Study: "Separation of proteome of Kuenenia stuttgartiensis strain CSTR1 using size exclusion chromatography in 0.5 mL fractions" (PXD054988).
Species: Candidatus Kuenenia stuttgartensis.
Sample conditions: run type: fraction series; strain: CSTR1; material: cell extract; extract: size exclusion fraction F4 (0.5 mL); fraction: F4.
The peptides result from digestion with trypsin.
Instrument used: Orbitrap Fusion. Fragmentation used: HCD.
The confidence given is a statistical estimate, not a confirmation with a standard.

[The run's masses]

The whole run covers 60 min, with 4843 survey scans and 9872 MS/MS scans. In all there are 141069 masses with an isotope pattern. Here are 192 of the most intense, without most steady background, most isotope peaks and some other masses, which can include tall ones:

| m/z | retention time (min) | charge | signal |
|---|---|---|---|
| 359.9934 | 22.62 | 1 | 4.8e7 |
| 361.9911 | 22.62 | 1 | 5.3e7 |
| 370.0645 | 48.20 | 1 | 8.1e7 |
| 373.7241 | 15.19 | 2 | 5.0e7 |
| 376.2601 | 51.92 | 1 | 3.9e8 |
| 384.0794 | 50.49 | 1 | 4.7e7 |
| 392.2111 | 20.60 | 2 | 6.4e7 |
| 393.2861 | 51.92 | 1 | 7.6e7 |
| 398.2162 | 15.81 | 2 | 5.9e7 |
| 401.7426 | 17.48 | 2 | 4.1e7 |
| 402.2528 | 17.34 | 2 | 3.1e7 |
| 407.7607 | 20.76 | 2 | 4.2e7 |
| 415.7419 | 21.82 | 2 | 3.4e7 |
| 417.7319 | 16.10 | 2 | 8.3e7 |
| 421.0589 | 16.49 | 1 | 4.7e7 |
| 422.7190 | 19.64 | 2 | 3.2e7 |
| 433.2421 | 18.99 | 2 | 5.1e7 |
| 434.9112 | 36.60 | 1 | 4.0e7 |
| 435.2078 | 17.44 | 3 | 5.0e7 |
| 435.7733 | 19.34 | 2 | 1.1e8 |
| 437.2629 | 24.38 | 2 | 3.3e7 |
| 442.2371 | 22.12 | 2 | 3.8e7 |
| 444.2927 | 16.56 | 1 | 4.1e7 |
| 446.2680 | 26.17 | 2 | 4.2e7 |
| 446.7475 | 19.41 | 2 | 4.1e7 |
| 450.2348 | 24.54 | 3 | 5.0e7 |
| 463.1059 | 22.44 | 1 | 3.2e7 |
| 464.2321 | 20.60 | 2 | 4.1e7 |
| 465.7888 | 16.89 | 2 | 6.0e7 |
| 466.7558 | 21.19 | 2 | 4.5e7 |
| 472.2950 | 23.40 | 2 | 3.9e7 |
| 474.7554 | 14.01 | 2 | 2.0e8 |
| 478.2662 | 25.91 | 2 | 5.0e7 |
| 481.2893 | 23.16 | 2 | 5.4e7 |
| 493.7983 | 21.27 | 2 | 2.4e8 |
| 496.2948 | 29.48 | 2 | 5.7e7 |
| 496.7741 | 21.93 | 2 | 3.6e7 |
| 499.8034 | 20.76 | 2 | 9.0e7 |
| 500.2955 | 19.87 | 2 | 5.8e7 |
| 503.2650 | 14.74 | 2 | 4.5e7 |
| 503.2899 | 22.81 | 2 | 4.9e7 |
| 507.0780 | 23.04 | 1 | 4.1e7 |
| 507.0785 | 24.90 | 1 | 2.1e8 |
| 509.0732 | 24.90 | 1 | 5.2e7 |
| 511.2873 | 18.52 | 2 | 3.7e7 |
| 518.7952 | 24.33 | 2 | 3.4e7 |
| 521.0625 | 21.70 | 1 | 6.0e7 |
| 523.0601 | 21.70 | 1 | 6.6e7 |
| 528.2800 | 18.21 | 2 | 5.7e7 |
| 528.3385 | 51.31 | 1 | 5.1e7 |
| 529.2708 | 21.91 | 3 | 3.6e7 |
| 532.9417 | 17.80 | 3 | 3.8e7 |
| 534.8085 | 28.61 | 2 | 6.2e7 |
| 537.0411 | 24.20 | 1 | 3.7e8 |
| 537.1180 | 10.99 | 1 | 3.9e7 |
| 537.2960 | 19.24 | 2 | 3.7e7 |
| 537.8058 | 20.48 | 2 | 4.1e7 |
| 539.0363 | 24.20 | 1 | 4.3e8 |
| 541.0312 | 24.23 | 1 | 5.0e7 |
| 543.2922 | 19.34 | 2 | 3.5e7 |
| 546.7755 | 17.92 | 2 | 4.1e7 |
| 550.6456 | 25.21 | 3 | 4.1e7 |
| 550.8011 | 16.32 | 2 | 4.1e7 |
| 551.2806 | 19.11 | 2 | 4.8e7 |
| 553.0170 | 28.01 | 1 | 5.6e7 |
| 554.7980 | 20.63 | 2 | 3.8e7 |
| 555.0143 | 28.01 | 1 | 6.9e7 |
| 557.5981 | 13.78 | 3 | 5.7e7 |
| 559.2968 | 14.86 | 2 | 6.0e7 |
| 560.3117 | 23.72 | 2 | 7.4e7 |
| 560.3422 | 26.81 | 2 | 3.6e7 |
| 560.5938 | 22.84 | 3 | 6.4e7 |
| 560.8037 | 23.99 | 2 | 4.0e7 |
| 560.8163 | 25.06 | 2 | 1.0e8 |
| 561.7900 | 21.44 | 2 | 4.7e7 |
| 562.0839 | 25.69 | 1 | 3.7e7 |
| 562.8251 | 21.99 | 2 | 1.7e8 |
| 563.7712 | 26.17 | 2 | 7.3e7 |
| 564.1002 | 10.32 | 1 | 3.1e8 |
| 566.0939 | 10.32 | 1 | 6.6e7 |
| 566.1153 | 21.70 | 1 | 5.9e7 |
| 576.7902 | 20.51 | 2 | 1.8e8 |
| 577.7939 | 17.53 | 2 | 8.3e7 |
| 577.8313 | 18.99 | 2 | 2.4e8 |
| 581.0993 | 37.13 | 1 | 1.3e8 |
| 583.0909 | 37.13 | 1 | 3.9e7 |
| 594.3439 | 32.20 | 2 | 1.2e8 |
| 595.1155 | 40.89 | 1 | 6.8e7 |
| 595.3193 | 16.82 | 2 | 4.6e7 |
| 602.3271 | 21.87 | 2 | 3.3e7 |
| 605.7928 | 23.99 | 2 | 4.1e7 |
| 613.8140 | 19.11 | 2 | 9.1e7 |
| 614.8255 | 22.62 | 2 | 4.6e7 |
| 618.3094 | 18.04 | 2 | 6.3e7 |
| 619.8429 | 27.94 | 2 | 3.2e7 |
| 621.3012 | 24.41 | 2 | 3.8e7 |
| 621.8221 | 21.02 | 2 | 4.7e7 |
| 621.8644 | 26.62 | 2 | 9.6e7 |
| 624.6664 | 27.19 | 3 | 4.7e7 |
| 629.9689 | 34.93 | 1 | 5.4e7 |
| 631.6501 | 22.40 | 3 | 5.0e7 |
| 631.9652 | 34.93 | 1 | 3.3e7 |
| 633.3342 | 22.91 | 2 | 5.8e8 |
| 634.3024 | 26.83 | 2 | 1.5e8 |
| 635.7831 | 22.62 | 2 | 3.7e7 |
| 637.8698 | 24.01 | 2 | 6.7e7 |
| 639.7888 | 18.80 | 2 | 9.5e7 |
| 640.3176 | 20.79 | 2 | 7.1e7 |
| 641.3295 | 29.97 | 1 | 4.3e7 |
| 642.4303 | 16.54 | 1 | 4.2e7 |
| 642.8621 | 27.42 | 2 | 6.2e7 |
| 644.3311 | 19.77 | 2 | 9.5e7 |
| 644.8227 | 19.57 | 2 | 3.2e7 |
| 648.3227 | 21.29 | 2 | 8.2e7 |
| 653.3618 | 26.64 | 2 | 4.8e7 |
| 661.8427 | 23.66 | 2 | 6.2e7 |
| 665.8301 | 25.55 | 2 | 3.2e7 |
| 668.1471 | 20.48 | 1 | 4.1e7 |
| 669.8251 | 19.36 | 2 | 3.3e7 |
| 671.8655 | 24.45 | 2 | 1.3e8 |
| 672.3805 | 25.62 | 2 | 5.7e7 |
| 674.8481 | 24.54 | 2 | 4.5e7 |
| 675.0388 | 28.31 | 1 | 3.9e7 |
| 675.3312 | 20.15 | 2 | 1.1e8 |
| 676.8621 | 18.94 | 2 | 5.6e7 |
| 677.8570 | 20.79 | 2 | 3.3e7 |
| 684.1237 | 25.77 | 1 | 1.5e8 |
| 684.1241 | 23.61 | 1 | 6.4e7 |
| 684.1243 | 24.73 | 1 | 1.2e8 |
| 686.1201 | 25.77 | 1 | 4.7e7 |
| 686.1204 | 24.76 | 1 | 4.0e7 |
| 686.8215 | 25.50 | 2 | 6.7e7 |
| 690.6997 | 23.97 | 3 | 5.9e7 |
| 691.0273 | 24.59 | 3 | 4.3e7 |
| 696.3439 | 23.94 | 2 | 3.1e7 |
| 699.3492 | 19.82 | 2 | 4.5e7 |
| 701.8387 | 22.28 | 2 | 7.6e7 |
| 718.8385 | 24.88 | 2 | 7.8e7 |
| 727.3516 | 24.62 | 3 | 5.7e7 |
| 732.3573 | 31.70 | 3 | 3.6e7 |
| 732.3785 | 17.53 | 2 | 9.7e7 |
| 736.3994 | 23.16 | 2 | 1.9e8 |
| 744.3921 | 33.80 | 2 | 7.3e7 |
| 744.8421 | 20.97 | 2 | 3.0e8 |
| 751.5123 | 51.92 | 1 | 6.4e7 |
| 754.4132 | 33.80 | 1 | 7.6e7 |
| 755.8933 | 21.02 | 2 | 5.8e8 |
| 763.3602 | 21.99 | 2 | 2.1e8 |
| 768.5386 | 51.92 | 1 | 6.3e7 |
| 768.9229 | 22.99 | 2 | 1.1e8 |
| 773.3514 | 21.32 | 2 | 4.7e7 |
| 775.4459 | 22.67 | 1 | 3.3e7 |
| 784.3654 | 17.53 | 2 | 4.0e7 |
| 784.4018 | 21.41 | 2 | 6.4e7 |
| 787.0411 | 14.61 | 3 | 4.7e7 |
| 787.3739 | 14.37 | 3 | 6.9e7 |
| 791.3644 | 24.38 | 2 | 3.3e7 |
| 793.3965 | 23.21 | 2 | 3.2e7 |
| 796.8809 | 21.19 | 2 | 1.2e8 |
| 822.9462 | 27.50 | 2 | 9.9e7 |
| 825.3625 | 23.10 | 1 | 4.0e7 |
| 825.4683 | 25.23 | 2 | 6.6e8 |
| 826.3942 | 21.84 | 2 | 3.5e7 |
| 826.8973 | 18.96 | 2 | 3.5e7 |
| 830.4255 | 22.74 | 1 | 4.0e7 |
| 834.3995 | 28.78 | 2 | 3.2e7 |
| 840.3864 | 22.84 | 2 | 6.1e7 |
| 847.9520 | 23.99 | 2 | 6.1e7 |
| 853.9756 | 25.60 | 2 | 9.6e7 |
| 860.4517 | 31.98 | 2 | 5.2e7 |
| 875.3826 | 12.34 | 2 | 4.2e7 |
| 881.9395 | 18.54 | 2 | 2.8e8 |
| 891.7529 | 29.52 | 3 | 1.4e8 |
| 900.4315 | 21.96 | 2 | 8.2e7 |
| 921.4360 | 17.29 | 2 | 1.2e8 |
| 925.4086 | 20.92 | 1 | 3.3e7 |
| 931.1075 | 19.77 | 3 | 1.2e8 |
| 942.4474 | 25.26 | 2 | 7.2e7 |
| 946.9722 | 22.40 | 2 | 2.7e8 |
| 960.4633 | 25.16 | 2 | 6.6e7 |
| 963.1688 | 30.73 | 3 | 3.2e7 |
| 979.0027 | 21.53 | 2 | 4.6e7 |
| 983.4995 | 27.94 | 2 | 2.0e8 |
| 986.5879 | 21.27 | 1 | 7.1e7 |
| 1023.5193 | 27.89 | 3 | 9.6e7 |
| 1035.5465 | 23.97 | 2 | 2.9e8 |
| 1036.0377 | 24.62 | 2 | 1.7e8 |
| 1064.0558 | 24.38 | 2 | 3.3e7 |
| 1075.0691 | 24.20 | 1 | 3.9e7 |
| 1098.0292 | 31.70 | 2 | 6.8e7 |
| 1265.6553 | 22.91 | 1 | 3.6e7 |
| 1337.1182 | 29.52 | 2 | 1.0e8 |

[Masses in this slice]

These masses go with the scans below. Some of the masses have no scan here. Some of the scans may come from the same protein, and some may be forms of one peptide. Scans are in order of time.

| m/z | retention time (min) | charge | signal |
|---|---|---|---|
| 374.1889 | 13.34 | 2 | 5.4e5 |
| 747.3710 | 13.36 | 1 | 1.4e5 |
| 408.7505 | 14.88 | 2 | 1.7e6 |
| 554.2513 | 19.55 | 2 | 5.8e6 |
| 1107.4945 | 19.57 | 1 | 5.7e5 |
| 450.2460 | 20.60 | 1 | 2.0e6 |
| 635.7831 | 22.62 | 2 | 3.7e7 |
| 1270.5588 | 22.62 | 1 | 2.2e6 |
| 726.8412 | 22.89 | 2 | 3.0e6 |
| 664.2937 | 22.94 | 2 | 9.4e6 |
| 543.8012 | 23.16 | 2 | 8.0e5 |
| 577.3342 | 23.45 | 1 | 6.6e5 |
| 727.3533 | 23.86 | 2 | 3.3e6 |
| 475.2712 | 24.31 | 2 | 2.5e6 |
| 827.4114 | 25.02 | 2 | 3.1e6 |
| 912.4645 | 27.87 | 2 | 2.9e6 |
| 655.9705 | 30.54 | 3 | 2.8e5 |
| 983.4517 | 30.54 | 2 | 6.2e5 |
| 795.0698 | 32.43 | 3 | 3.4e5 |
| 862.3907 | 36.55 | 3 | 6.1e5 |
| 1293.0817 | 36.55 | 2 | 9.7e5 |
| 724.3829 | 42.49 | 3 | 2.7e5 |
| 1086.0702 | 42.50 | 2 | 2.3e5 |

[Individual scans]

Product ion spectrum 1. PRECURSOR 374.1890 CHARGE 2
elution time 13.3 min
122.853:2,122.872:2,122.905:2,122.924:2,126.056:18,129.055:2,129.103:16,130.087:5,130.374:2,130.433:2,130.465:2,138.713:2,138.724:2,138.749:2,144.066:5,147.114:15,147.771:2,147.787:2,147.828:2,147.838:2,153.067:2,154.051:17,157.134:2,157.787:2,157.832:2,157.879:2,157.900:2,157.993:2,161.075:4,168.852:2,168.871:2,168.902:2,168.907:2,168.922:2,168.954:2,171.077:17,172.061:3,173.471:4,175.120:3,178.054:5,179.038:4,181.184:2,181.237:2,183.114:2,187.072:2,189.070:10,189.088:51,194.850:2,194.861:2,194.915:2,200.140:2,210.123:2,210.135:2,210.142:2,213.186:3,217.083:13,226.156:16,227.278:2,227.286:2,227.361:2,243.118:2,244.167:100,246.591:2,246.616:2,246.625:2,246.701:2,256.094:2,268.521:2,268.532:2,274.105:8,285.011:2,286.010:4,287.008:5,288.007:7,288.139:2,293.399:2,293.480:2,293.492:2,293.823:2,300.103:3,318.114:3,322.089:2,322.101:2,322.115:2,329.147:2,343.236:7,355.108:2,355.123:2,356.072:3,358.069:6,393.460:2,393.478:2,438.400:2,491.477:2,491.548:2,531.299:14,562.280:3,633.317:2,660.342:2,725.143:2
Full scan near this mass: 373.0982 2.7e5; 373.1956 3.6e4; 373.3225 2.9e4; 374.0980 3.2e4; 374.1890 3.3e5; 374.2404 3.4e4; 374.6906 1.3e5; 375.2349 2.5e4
Interpreted peaks: y1 147.11, y2 244.17, y3 343.24, y5 531.30, y6 660.34, b2 217.08, b3 274.11, y1-H2O 129.10, y1-NH3 130.09, y2-H2O 226.16, b3-H2O 256.09, a2 189.09, internal GM-CO 161.08, internal EG 187.07, internal GM 189.07, internal GMV 288.14, internal EGM-H2O 300.10, internal EGM 318.11
Best match: SEGMVPK, 99%
Protein: 30S ribosomal protein S1 (KsCSTR_06280, A0A6G7GLB9, Kuenenia stuttgartiensis)

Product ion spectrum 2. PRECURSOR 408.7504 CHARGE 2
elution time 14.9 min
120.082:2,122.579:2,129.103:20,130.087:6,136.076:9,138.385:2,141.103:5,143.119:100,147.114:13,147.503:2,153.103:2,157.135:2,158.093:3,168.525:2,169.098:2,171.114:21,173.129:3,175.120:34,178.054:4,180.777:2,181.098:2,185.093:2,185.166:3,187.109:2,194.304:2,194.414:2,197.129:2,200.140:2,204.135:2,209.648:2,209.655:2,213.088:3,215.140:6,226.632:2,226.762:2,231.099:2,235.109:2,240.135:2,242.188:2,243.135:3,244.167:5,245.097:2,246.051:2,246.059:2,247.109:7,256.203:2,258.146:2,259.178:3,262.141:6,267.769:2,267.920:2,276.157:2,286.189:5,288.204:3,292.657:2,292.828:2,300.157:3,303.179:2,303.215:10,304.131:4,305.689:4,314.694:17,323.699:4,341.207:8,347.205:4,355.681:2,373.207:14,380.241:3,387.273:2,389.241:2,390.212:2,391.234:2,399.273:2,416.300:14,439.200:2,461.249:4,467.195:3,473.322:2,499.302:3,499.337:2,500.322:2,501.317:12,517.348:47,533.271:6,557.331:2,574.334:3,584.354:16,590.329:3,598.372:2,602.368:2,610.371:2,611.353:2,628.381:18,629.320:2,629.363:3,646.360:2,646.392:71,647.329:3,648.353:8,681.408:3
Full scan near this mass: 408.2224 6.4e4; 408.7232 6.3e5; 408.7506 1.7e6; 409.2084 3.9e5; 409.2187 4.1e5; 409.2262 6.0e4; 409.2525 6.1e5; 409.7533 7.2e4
Interpreted peaks: y1 175.12, y2 303.22, y3 416.30, y4 517.35, y4^2+ 259.18, y5 646.39, y5^2+ 323.70, y6^2+ 380.24, b2 171.11, b3 300.16, y1-NH3 158.09, y2-NH3 286.19, y3-NH3 399.27, y4-H2O 499.34, y4-NH3 500.32, y5-H2O 628.38, y5-NH3 629.36, y5-H2O^2+ 314.69, b2-H2O 153.10, a2 143.12, internal TL-H2O 197.13, internal ET-H2O 213.09, internal TL 215.14, internal ET 231.10, internal LK 242.19, internal LE 243.14
Best match: GLETLKR, 98%
Protein: 30S ribosomal protein S1 (KsCSTR_06280, A0A6G7GLB9, Kuenenia stuttgartiensis)

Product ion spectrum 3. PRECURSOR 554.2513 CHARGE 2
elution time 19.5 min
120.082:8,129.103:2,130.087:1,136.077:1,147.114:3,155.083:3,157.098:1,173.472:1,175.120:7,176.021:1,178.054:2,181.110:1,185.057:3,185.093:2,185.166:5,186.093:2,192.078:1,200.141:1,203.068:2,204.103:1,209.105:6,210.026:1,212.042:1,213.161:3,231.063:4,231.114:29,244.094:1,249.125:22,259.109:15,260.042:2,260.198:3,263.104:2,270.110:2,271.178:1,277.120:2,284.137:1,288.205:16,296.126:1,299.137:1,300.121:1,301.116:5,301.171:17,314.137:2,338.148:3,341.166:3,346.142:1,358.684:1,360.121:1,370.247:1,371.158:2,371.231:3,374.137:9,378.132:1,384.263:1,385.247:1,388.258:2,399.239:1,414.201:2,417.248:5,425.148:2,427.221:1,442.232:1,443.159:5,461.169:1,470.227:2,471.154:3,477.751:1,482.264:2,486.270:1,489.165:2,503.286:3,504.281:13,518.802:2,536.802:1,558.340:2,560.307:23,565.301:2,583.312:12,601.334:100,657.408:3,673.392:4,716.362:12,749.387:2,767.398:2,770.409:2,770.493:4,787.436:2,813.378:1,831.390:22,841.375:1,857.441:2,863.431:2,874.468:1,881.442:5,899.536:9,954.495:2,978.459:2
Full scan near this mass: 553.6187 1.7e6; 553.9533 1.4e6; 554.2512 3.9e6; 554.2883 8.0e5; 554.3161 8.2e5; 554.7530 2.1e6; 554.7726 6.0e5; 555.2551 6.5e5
Interpreted peaks: y1 175.12, y2 288.21, y3 417.25, y4 504.28, y5 601.33, y5^2+ 301.17, y6 716.36, y6^2+ 358.68, y7 831.39, y8 978.46, b2 277.12, y2-NH3 271.18, y3-H2O 399.24, y4-H2O 486.27, y7-H2O 813.38, b2-H2O 259.11, b3-H2O 374.14, b4-H2O 489.17, a2 249.13, internal PS-CO 157.10, internal PS 185.09, internal DD-CO 203.07, internal DD 231.06, internal FD 263.10, internal PSE-H2O 296.13, internal DPS 300.12, internal PSE 314.14, internal FDD 378.13, internal PSEI 427.22, F immonium 120.08
Best match: EFDDPSEIR, 99%
Protein: 30S ribosomal protein S1 (KsCSTR_06280, A0A6G7GLB9, Kuenenia stuttgartiensis)

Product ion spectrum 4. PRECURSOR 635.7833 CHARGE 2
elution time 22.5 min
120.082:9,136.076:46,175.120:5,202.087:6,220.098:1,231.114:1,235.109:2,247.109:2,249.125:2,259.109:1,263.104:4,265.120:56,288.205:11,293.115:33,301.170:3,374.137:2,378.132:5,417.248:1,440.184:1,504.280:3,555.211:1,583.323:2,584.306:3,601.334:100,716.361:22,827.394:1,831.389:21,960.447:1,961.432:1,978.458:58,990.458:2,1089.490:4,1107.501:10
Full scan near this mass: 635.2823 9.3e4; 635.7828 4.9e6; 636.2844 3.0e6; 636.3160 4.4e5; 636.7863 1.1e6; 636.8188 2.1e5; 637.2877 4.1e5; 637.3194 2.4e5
Compared with scan 3, the neutral mass is about 163.06 Da heavier. Recurring here: scan 3's y2, y3, y4, y5, y5^2+, y6, y7 and y8. Shifted by that mass: scan 3's b2 to 440.18 (b3 here).
Interpreted peaks: y1 175.12, y2 288.21, y3 417.25, y4 504.28, y5 601.33, y5^2+ 301.17, y6 716.36, y7 831.39, y8 978.46, y9 1107.50, b2 293.12, b3 440.18, b4 555.21, y5-H2O 583.32, y5-NH3 584.31, y8-H2O 960.45, y8-NH3 961.43, y9-H2O 1089.49, a2 265.12, internal FD-CO 235.11, internal FD 263.10, internal FDD 378.13, F immonium 120.08, Y immonium 136.08
Best match: YEFDDPSEIR, 99%
Protein: 30S ribosomal protein S1 (KsCSTR_06280, A0A6G7GLB9, Kuenenia stuttgartiensis)

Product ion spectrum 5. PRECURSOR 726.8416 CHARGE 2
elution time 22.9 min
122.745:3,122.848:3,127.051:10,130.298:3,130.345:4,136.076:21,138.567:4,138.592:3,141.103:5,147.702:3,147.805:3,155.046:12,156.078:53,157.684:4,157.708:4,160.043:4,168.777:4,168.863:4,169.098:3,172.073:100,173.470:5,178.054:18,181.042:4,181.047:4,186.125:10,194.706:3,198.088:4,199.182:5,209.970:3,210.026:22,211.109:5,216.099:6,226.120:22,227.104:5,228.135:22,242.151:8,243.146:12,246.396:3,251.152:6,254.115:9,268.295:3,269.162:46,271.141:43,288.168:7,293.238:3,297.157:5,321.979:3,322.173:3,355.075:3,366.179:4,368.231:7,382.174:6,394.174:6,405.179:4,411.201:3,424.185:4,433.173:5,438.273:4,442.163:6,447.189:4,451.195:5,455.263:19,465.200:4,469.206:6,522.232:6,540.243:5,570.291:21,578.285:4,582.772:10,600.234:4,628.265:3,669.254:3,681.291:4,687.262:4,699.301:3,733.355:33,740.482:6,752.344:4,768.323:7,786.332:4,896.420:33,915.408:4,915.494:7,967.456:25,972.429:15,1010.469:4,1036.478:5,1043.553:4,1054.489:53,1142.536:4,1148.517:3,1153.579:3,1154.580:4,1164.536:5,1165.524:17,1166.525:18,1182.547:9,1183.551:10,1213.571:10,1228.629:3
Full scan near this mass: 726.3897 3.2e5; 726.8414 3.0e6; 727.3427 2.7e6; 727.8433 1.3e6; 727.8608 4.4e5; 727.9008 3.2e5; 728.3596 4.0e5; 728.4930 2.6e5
Interpreted peaks: y1 156.08, y2 269.16, y3 368.23, y4 455.26, y5 570.29, y6 733.36, y7 896.42, y8 967.46, y9 1054.49, y10 1182.55, b2 172.07, b3 271.14, y2-H2O 251.15, y9-H2O 1036.48, y10-H2O 1164.54, y10-NH3 1165.52, y10-H2O^2+ 582.77, b2-NH3 155.05, b3-NH3 254.12, b4-NH3 382.17, b5-NH3 469.21, b6-NH3 540.24, b11-H2O 1166.53, a3 243.15, internal QS-H2O 198.09, internal QS 216.10, internal VQ 228.14, internal YYD 442.16, internal YDSV 465.20, Y immonium 136.08, y10 13C 1183.55
Best match: GNVQSAYYDSVLH, 99%
Protein: 30S ribosomal protein S1 (KsCSTR_06280, A0A6G7GLB9, Kuenenia stuttgartiensis)

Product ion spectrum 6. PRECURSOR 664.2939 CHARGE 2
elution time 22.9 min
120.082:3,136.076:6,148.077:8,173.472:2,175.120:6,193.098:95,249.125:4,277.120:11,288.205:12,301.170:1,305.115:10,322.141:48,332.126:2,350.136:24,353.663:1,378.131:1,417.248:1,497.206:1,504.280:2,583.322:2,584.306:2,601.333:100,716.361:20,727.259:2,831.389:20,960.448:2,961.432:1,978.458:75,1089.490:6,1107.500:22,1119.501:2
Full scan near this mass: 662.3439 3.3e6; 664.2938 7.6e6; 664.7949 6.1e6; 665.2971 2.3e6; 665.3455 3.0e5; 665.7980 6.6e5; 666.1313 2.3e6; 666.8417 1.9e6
Relative to scan 4, this peptide measures about 57.02 Da heavier. Recurring here: that scan's y3, y4, y5, y5^2+, y6, y7, y8 and y9. Shifted by that mass: that scan's b2 to 350.14, b3 to 497.21.
Interpreted peaks: y1 175.12, y2 288.21, y3 417.25, y4 504.28, y5 601.33, y5^2+ 301.17, y6 716.36, y7 831.39, y8 978.46, y9 1107.50, b2 350.14, b3 497.21, b5 727.26, y5-H2O 583.32, y5-NH3 584.31, y8-H2O 960.45, y8-NH3 961.43, y9-H2O 1089.49, b2-H2O 332.13, a1 193.10, a2 322.14, internal EF-CO 249.13, internal EF 277.12, internal FDD 378.13, F immonium 120.08, Y immonium 136.08
Best match: [Carbamidomethyl]-YEFDDPSEIR, 80%
Protein: 30S ribosomal protein S1 (KsCSTR_06280, A0A6G7GLB9, Kuenenia stuttgartiensis), if the peptide is right

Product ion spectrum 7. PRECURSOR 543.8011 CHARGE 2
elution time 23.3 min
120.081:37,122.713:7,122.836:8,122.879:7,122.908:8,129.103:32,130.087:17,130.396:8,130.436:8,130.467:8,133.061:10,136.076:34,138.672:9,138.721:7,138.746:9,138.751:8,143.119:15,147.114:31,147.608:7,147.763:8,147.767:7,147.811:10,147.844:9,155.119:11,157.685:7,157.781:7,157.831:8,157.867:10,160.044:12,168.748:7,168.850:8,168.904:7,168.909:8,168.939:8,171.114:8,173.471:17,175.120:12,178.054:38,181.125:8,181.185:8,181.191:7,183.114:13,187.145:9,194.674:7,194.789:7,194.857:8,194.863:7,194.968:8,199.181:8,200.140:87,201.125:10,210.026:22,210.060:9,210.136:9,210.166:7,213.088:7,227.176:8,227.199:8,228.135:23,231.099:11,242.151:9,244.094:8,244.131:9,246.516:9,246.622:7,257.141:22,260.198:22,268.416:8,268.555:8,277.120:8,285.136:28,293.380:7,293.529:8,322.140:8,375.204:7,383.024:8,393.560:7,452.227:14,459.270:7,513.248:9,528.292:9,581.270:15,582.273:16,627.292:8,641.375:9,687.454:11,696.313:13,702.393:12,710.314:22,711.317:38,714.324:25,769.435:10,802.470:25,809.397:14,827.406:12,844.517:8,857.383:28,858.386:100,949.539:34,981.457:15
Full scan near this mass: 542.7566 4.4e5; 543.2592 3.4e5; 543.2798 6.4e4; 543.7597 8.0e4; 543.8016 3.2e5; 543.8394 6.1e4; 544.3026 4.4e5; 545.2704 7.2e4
Interpreted peaks: y1 147.11, y2 260.20, y7 802.47, y8 949.54, b2 285.14, b4 513.25, b5 627.29, b6 714.32, b7 827.41, y1-H2O 129.10, y1-NH3 130.09, b6-H2O 696.31, b7-H2O 809.40, a2 257.14, F immonium 120.08
Best match: HFEVNSILK, 99%
Protein: 30S ribosomal protein S1 (KsCSTR_06280, A0A6G7GLB9, Kuenenia stuttgartiensis)

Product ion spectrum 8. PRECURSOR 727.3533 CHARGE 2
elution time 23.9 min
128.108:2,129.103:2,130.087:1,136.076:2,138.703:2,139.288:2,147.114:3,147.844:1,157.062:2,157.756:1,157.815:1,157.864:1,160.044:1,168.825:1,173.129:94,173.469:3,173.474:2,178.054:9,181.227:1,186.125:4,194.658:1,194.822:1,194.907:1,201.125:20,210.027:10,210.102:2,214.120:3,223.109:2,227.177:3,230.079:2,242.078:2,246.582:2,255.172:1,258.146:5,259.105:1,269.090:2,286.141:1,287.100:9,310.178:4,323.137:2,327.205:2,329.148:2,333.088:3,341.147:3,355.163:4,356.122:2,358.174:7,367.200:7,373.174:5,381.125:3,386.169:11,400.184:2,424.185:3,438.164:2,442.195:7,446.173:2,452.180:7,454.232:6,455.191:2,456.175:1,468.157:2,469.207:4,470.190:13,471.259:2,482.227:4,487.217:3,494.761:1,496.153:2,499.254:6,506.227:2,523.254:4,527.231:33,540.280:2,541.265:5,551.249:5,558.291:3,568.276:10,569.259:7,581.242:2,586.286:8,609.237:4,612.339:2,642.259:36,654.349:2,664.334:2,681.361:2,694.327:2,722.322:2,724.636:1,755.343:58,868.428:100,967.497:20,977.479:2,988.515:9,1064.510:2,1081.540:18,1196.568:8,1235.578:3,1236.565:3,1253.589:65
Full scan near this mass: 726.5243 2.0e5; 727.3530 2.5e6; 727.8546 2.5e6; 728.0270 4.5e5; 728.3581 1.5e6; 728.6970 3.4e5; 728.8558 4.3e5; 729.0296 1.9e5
Interpreted peaks: y1 147.11, y2 310.18, y3 367.20, y4 527.23, y5 642.26, y6 755.34, y7 868.43, y8 967.50, y9 1081.54, y10 1196.57, y11 1253.59, b2 201.13, b3 258.15, b4 373.17, b5 487.22, b6 586.29, y1-H2O 129.10, y1-NH3 130.09, y9-NH3 1064.51, y11-H2O 1235.58, y11-NH3 1236.57, b4-H2O 355.16, b5-H2O 469.21, b5-NH3 470.19, b6-H2O 568.28, b6-NH3 569.26, b7-H2O 681.36, a2 173.13, a6 558.29, internal NV-CO 186.13, internal NV 214.12, internal II 227.18, internal DN 230.08, internal IGD 286.14, internal GDN 287.10, internal NVI 327.21, internal DNV 329.15, internal DC[Carbamidomethyl]G 333.09, internal C[Carbamidomethyl]GY 381.13, internal GDNV 386.17, internal IGDN 400.18, internal IDC[Carbamidomethyl]G 446.17, internal DC[Carbamidomethyl]GY 496.15, Y immonium 136.08
Best match: SIGDNVIIDC[Carbamidomethyl]GYK, 99%
Protein: 30S ribosomal protein S1 (KsCSTR_06280, A0A6G7GLB9, Kuenenia stuttgartiensis)

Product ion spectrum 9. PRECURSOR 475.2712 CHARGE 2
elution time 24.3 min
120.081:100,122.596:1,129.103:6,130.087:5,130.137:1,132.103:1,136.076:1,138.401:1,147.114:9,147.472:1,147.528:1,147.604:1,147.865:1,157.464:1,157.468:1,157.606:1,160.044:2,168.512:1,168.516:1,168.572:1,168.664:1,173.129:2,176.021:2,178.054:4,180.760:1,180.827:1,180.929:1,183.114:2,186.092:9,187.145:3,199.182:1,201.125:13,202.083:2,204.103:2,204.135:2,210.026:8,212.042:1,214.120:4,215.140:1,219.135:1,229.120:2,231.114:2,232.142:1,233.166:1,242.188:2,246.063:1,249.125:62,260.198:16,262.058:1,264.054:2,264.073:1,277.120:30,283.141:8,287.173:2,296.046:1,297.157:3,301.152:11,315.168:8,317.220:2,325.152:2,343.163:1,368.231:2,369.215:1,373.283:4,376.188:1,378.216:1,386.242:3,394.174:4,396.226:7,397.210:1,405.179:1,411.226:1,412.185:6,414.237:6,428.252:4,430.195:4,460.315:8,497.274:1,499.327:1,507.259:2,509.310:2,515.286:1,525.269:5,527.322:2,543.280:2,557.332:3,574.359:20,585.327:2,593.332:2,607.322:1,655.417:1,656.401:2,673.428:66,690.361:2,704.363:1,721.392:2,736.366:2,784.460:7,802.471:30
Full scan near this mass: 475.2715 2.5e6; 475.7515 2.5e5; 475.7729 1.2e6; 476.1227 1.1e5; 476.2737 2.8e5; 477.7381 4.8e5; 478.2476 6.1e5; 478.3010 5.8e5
Against scan 7, the neutral mass is about 137.06 Da lighter. Recurring here: that scan's y1, y2 and y7. Moved by the same mass: scan 7's b4 to 376.19 (b3 here).
Interpreted peaks: y1 147.11, y2 260.20, y3 373.28, y4 460.32, y5 574.36, y6 673.43, y7 802.47, b2 277.12, b3 376.19, y1-H2O 129.10, y1-NH3 130.09, y2-H2O 242.19, y5-NH3 557.33, y6-H2O 655.42, y6-NH3 656.40, y7-H2O 784.46, a2 249.13, internal SI-CO 173.13, internal SI-H2O 183.11, internal SI 201.13, internal NS 202.08, internal VN 214.12, internal EV 229.12, internal VNS-H2O 283.14, internal NSI-H2O 297.16, internal VNS 301.15, internal NSI 315.17, internal EVN-H2O 325.15, internal EVN 343.16, internal VNSI 414.24, internal NSIL 428.25, internal EVNS 430.20, F immonium 120.08
Best match: FEVNSILK, 99%
Protein: 30S ribosomal protein S1 (KsCSTR_06280, A0A6G7GLB9, Kuenenia stuttgartiensis)

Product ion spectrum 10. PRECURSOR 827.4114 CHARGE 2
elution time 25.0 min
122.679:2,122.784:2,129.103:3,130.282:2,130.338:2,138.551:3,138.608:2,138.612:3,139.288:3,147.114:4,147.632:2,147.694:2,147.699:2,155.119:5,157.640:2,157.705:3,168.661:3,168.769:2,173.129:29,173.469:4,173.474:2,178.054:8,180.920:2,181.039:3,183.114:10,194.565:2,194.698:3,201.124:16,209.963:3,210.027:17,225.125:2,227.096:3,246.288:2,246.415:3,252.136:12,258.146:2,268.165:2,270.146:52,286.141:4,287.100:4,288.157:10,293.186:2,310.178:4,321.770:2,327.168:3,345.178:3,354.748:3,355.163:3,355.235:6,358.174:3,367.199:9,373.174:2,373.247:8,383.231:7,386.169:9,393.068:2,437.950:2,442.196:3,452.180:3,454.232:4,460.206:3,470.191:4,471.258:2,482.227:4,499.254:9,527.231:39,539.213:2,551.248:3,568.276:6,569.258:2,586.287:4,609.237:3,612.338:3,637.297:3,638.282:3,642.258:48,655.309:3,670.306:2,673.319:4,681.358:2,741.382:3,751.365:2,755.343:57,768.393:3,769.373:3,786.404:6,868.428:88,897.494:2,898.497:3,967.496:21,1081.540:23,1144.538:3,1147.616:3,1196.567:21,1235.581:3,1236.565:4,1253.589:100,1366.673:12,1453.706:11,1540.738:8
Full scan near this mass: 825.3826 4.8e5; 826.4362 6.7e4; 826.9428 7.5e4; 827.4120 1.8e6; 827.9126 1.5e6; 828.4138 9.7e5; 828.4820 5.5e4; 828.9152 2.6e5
Against scan 8, this peptide measures about 200.12 Da heavier. Shared peaks include that scan's y4, y5, y6, y7, y8, y9, y10 and y11. Moved by the same mass: that scan's b6 to 786.40 (b8 here).
Interpreted peaks: y1 147.11, y2 310.18, y3 367.20, y4 527.23, y5 642.26, y6 755.34, y7 868.43, y8 967.50, y9 1081.54, y10 1196.57, y11 1253.59, y12 1366.67, y13 1453.71, y14 1540.74, b2 201.12, b3 288.16, b8 786.40, y1-H2O 129.10, y11-H2O 1235.58, y11-NH3 1236.57, b2-H2O 183.11, b3-H2O 270.15, b4-H2O 383.23, b7-NH3 670.31, b8-H2O 768.39, b8-NH3 769.37, a2 173.13, internal SIG 258.15, internal IGD 286.14, internal GDN 287.10, internal SSIG 345.18, internal SIGD 373.17, internal GDNV 386.17
Best match: ISSIGDNVIIDC[Carbamidomethyl]GYK, 99%
Protein: 30S ribosomal protein S1 (KsCSTR_06280, A0A6G7GLB9, Kuenenia stuttgartiensis)

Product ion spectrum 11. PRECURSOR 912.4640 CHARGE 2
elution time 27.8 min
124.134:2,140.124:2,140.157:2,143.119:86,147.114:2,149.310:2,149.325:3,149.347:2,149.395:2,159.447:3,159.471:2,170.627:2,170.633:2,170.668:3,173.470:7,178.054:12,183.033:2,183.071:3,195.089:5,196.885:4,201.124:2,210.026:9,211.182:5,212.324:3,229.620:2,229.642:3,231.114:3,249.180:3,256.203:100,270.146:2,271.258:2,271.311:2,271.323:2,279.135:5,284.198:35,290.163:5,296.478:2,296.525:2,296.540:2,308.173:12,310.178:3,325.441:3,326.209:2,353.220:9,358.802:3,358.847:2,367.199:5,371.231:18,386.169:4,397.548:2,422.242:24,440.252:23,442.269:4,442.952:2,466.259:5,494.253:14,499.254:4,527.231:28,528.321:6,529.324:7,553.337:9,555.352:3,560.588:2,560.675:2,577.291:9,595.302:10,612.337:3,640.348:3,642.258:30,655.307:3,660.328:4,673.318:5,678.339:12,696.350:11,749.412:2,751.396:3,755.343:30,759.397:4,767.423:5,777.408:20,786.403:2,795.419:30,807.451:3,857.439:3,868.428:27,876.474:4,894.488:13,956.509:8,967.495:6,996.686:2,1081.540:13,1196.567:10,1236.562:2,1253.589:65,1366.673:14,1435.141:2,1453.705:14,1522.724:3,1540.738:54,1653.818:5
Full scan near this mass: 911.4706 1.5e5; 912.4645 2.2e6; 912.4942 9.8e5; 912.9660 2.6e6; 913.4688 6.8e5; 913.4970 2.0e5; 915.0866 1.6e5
Against scan 10, this peptide measures about 170.11 Da heavier. The peaks in common include that scan's y7, y8, y9, y10, y11, y12, y13 and y14. Moved by the same mass: that scan's b2 to 371.23 (b3 here), b8 to 956.51 (b9 here).
Interpreted peaks: y1 147.11, y2 310.18, y3 367.20, y4 527.23, y5 642.26, y6 755.34, y7 868.43, y8 967.50, y9 1081.54, y10 1196.57, y11 1253.59, y12 1366.67, y13 1453.71, y14 1540.74, y15 1653.82, b2 284.20, b3 371.23, b8 857.44, b9 956.51, y11-NH3 1236.56, y14-H2O 1522.72, b3-H2O 353.22, b4-H2O 440.25, b5-H2O 553.34, a1 143.12, a2 256.20, internal IS 201.12, internal GDNV 386.17
Best match: [Carbamidomethyl]-IISSIGDNVIIDC[Carbamidomethyl]GYK, 80%
Protein: 30S ribosomal protein S1 (KsCSTR_06280, A0A6G7GLB9, Kuenenia stuttgartiensis), if the peptide is right

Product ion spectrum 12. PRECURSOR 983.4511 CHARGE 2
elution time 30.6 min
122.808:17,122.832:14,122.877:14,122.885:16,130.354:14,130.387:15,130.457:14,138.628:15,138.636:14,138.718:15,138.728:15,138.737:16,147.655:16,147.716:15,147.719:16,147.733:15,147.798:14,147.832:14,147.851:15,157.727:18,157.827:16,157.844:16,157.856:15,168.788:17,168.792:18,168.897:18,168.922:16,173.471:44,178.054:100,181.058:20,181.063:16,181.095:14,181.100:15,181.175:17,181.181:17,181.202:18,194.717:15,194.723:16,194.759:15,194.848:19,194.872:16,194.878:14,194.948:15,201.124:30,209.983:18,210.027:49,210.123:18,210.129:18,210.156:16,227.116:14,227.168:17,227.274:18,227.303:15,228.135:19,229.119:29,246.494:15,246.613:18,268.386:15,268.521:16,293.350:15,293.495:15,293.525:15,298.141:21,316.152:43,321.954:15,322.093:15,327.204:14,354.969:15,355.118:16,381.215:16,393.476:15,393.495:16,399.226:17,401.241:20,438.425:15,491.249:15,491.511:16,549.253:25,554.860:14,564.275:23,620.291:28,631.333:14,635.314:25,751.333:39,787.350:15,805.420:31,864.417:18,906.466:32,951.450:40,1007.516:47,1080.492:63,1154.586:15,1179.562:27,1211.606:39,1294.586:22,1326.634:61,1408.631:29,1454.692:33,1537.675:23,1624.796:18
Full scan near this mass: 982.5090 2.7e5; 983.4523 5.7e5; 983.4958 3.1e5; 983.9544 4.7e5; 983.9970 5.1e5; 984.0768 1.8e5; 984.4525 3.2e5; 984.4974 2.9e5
Interpreted peaks: y5 549.25, y6 620.29, y7 751.33, y8 864.42, y9 951.45, y10 1080.49, y11 1179.56, y12 1294.59, y13 1408.63, y14 1537.68, b2 201.12, b3 316.15, b7 787.35, b3-H2O 298.14
Best match: VTDIENDVESIMASEDAK, 99%
Protein: 30S ribosomal protein S1 (KsCSTR_06280, A0A6G7GLB9, Kuenenia stuttgartiensis)

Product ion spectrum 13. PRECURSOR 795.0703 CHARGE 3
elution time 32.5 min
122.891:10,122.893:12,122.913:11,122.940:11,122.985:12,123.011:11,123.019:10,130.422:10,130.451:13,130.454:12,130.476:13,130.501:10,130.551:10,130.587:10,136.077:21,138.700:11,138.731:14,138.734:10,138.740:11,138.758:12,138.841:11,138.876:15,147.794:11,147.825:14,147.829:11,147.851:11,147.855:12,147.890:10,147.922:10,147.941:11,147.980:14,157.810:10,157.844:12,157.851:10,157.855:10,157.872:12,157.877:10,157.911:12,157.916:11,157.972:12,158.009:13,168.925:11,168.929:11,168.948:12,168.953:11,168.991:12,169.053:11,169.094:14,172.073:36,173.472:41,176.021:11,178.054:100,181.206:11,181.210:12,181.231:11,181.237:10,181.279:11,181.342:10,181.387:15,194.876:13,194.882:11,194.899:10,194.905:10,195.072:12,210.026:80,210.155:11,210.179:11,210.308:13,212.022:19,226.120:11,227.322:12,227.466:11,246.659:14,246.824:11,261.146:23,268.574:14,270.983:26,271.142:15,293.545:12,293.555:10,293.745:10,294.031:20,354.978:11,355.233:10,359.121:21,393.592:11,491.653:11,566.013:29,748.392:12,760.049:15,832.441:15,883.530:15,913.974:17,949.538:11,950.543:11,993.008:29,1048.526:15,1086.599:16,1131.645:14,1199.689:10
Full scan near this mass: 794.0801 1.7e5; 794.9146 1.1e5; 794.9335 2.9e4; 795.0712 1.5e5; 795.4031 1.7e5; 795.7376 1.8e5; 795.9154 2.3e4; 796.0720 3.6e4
Against scan 5, this peptide measures about 930.52 Da heavier. The peaks in common include that scan's b2 and b3. Shifted by that mass: scan 5's y1 to 1086.60 (y9 here), y2 to 1199.69 (y10 here).
Interpreted peaks: y8 949.54, y9 1086.60, y10 1199.69, y14^2+ 832.44, y15^2+ 913.97, y17^2+ 993.01, b2 172.07, b3 271.14, y18-NH3^2+ 1048.53, Y immonium 136.08, y8 13C 950.54
Best match: GNVQSAYYDSVLHFEVNSILK, 90%
Protein: 30S ribosomal protein S1 (KsCSTR_06280, A0A6G7GLB9, Kuenenia stuttgartiensis)

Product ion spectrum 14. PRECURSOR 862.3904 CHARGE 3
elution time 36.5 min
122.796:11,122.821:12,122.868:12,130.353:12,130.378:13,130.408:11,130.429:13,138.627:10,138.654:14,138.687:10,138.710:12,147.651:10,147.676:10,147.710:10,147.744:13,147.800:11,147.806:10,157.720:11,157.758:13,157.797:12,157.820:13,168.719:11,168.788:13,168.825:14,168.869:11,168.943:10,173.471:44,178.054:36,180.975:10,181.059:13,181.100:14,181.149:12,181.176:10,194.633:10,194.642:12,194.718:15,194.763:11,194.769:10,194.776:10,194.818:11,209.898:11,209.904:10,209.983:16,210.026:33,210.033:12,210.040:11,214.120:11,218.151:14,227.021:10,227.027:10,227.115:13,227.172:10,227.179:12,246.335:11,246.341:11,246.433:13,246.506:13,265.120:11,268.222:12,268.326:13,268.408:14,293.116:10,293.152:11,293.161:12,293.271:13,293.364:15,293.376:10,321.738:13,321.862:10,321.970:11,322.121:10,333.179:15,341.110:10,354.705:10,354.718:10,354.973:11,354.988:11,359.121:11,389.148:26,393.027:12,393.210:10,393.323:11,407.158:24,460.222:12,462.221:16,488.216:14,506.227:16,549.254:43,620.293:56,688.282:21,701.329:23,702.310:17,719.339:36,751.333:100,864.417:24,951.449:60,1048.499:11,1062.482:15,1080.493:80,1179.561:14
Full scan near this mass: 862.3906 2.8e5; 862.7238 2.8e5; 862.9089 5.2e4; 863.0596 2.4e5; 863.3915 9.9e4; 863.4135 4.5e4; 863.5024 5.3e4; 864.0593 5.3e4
Relative to scan 12, this peptide measures about 619.26 Da heavier. Recurring here: that scan's y5, y6, y7, y8, y9, y10 and y11.
Interpreted peaks: y2 218.15, y3 333.18, y4 462.22, y5 549.25, y6 620.29, y7 751.33, y8 864.42, y9 951.45, y10 1080.49, y11 1179.56, b2 293.12, b3 407.16, b4 506.23, b6 719.34, b9 1048.50, y10-H2O 1062.48, b3-H2O 389.15, b4-H2O 488.22, b6-H2O 701.33, b6-NH3 702.31, a2 265.12, internal END-H2O 341.11, internal END 359.12
Best match: EYNVNVTDIENDVESIMASEDAK, 99%
Protein: 30S ribosomal protein S1 (KsCSTR_06280, A0A6G7GLB9, Kuenenia stuttgartiensis)

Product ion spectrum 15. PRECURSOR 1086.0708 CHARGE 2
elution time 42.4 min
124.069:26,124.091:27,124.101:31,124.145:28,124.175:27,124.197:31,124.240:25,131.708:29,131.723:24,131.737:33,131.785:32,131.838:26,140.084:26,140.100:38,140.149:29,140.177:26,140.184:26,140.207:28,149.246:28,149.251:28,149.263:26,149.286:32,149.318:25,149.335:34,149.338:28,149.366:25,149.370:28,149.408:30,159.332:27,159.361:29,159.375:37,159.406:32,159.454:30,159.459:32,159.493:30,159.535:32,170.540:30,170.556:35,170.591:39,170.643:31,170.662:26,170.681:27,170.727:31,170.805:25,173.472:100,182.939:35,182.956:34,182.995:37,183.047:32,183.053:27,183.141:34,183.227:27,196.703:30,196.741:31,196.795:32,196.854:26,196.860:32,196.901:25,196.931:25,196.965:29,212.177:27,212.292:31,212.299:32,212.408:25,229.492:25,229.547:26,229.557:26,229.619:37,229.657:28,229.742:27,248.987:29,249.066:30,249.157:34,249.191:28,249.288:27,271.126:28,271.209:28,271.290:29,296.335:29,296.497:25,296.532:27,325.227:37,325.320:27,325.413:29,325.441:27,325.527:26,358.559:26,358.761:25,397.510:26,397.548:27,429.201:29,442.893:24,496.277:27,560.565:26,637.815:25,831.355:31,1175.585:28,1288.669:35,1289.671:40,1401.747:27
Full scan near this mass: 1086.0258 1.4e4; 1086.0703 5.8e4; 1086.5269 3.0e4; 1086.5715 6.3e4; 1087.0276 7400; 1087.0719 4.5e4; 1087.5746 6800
Interpreted peaks: y11 1175.59, y12 1288.67, y13 1401.75, b4 429.20, y12 13C 1289.67
Best match: IGEEIEVLLEAVEDDSGLIK, 60%
Protein: 30S ribosomal protein S1 (KsCSTR_06280, A0A6G7GLB9, Kuenenia stuttgartiensis), if the peptide is right

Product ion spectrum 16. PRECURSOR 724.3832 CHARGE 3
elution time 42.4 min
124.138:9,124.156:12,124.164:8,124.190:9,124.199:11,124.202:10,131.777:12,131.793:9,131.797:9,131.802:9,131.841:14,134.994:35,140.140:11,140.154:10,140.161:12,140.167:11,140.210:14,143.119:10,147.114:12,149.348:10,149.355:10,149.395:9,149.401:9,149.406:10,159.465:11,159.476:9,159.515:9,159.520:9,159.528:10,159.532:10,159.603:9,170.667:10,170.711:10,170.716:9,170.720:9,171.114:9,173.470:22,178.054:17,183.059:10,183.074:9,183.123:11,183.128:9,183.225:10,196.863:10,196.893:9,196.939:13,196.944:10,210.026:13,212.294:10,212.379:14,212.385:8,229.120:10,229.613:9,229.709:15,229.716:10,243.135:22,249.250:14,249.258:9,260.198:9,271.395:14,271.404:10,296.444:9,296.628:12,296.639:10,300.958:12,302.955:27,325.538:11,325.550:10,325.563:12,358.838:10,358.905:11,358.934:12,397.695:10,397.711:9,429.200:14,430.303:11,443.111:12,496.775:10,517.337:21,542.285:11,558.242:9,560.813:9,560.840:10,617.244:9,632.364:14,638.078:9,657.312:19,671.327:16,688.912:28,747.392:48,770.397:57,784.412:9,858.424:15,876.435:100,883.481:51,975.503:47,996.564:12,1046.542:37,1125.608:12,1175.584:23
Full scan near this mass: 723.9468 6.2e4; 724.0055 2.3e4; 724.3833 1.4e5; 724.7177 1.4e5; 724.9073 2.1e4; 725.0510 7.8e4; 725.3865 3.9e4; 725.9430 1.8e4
Interpreted peaks: y1 147.11, y2 260.20, y4 430.30, y5 517.34, y6 632.36, y7 747.39, y8 876.44, y9 975.50, y10 1046.54, y11 1175.58, b2 171.11, b4 429.20, b5 542.29, b6 671.33, b7 770.40, b8 883.48, b9 996.56, b10 1125.61, y8-H2O 858.42, a2 143.12
Best match: IGEEIEVLLEAVEDDSGLIK, 99%
Protein: 30S ribosomal protein S1 (KsCSTR_06280, A0A6G7GLB9, Kuenenia stuttgartiensis)

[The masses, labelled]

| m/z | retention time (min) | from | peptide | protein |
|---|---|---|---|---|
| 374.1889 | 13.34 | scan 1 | SEGMVPK | 30S ribosomal protein S1 (A0A6G7GLB9) |
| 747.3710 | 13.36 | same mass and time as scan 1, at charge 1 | SEGMVPK | 30S ribosomal protein S1 (A0A6G7GLB9) |
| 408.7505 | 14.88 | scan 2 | GLETLKR | 30S ribosomal protein S1 (A0A6G7GLB9) |
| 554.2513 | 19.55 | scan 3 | EFDDPSEIR | 30S ribosomal protein S1 (A0A6G7GLB9) |
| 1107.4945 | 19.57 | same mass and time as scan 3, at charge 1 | EFDDPSEIR | 30S ribosomal protein S1 (A0A6G7GLB9) |
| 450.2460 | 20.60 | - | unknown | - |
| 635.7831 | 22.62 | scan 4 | YEFDDPSEIR | 30S ribosomal protein S1 (A0A6G7GLB9) |
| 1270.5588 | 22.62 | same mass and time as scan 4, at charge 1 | YEFDDPSEIR | 30S ribosomal protein S1 (A0A6G7GLB9) |
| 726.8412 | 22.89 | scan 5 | GNVQSAYYDSVLH | 30S ribosomal protein S1 (A0A6G7GLB9) |
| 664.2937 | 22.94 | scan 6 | [Carbamidomethyl]-YEFDDPSEIR (uncertain) | 30S ribosomal protein S1 (A0A6G7GLB9), if the peptide is right |
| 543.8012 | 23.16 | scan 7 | HFEVNSILK | 30S ribosomal protein S1 (A0A6G7GLB9) |
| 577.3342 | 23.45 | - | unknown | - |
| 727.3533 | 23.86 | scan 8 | SIGDNVIIDC[Carbamidomethyl]GYK | 30S ribosomal protein S1 (A0A6G7GLB9) |
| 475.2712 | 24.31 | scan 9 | FEVNSILK | 30S ribosomal protein S1 (A0A6G7GLB9) |
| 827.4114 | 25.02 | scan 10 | ISSIGDNVIIDC[Carbamidomethyl]GYK | 30S ribosomal protein S1 (A0A6G7GLB9) |
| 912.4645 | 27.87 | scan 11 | [Carbamidomethyl]-IISSIGDNVIIDC[Carbamidomethyl]GYK (uncertain) | 30S ribosomal protein S1 (A0A6G7GLB9), if the peptide is right |
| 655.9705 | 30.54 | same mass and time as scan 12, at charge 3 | VTDIENDVESIMASEDAK | 30S ribosomal protein S1 (A0A6G7GLB9) |
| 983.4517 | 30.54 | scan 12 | VTDIENDVESIMASEDAK | 30S ribosomal protein S1 (A0A6G7GLB9) |
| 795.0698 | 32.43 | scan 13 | GNVQSAYYDSVLHFEVNSILK | 30S ribosomal protein S1 (A0A6G7GLB9) |
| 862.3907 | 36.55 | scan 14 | EYNVNVTDIENDVESIMASEDAK | 30S ribosomal protein S1 (A0A6G7GLB9) |
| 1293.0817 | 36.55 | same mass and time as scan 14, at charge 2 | EYNVNVTDIENDVESIMASEDAK | 30S ribosomal protein S1 (A0A6G7GLB9) |
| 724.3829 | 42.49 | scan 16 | IGEEIEVLLEAVEDDSGLIK | 30S ribosomal protein S1 (A0A6G7GLB9) |
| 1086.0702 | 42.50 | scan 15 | IGEEIEVLLEAVEDDSGLIK (uncertain) | 30S ribosomal protein S1 (A0A6G7GLB9), if the peptide is right |

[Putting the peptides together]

- Scans 1, 2, 3, 4, 5, 7, 8, 9, 10, 12, 13, 14 and 16: 13 peptides of 30S ribosomal protein S1 (KsCSTR_06280, A0A6G7GLB9, Kuenenia stuttgartiensis). These scans cover residues 2-8, 13-56 and 60-111 of its 584 residues. Scans 6, 11 and 15 may belong here too.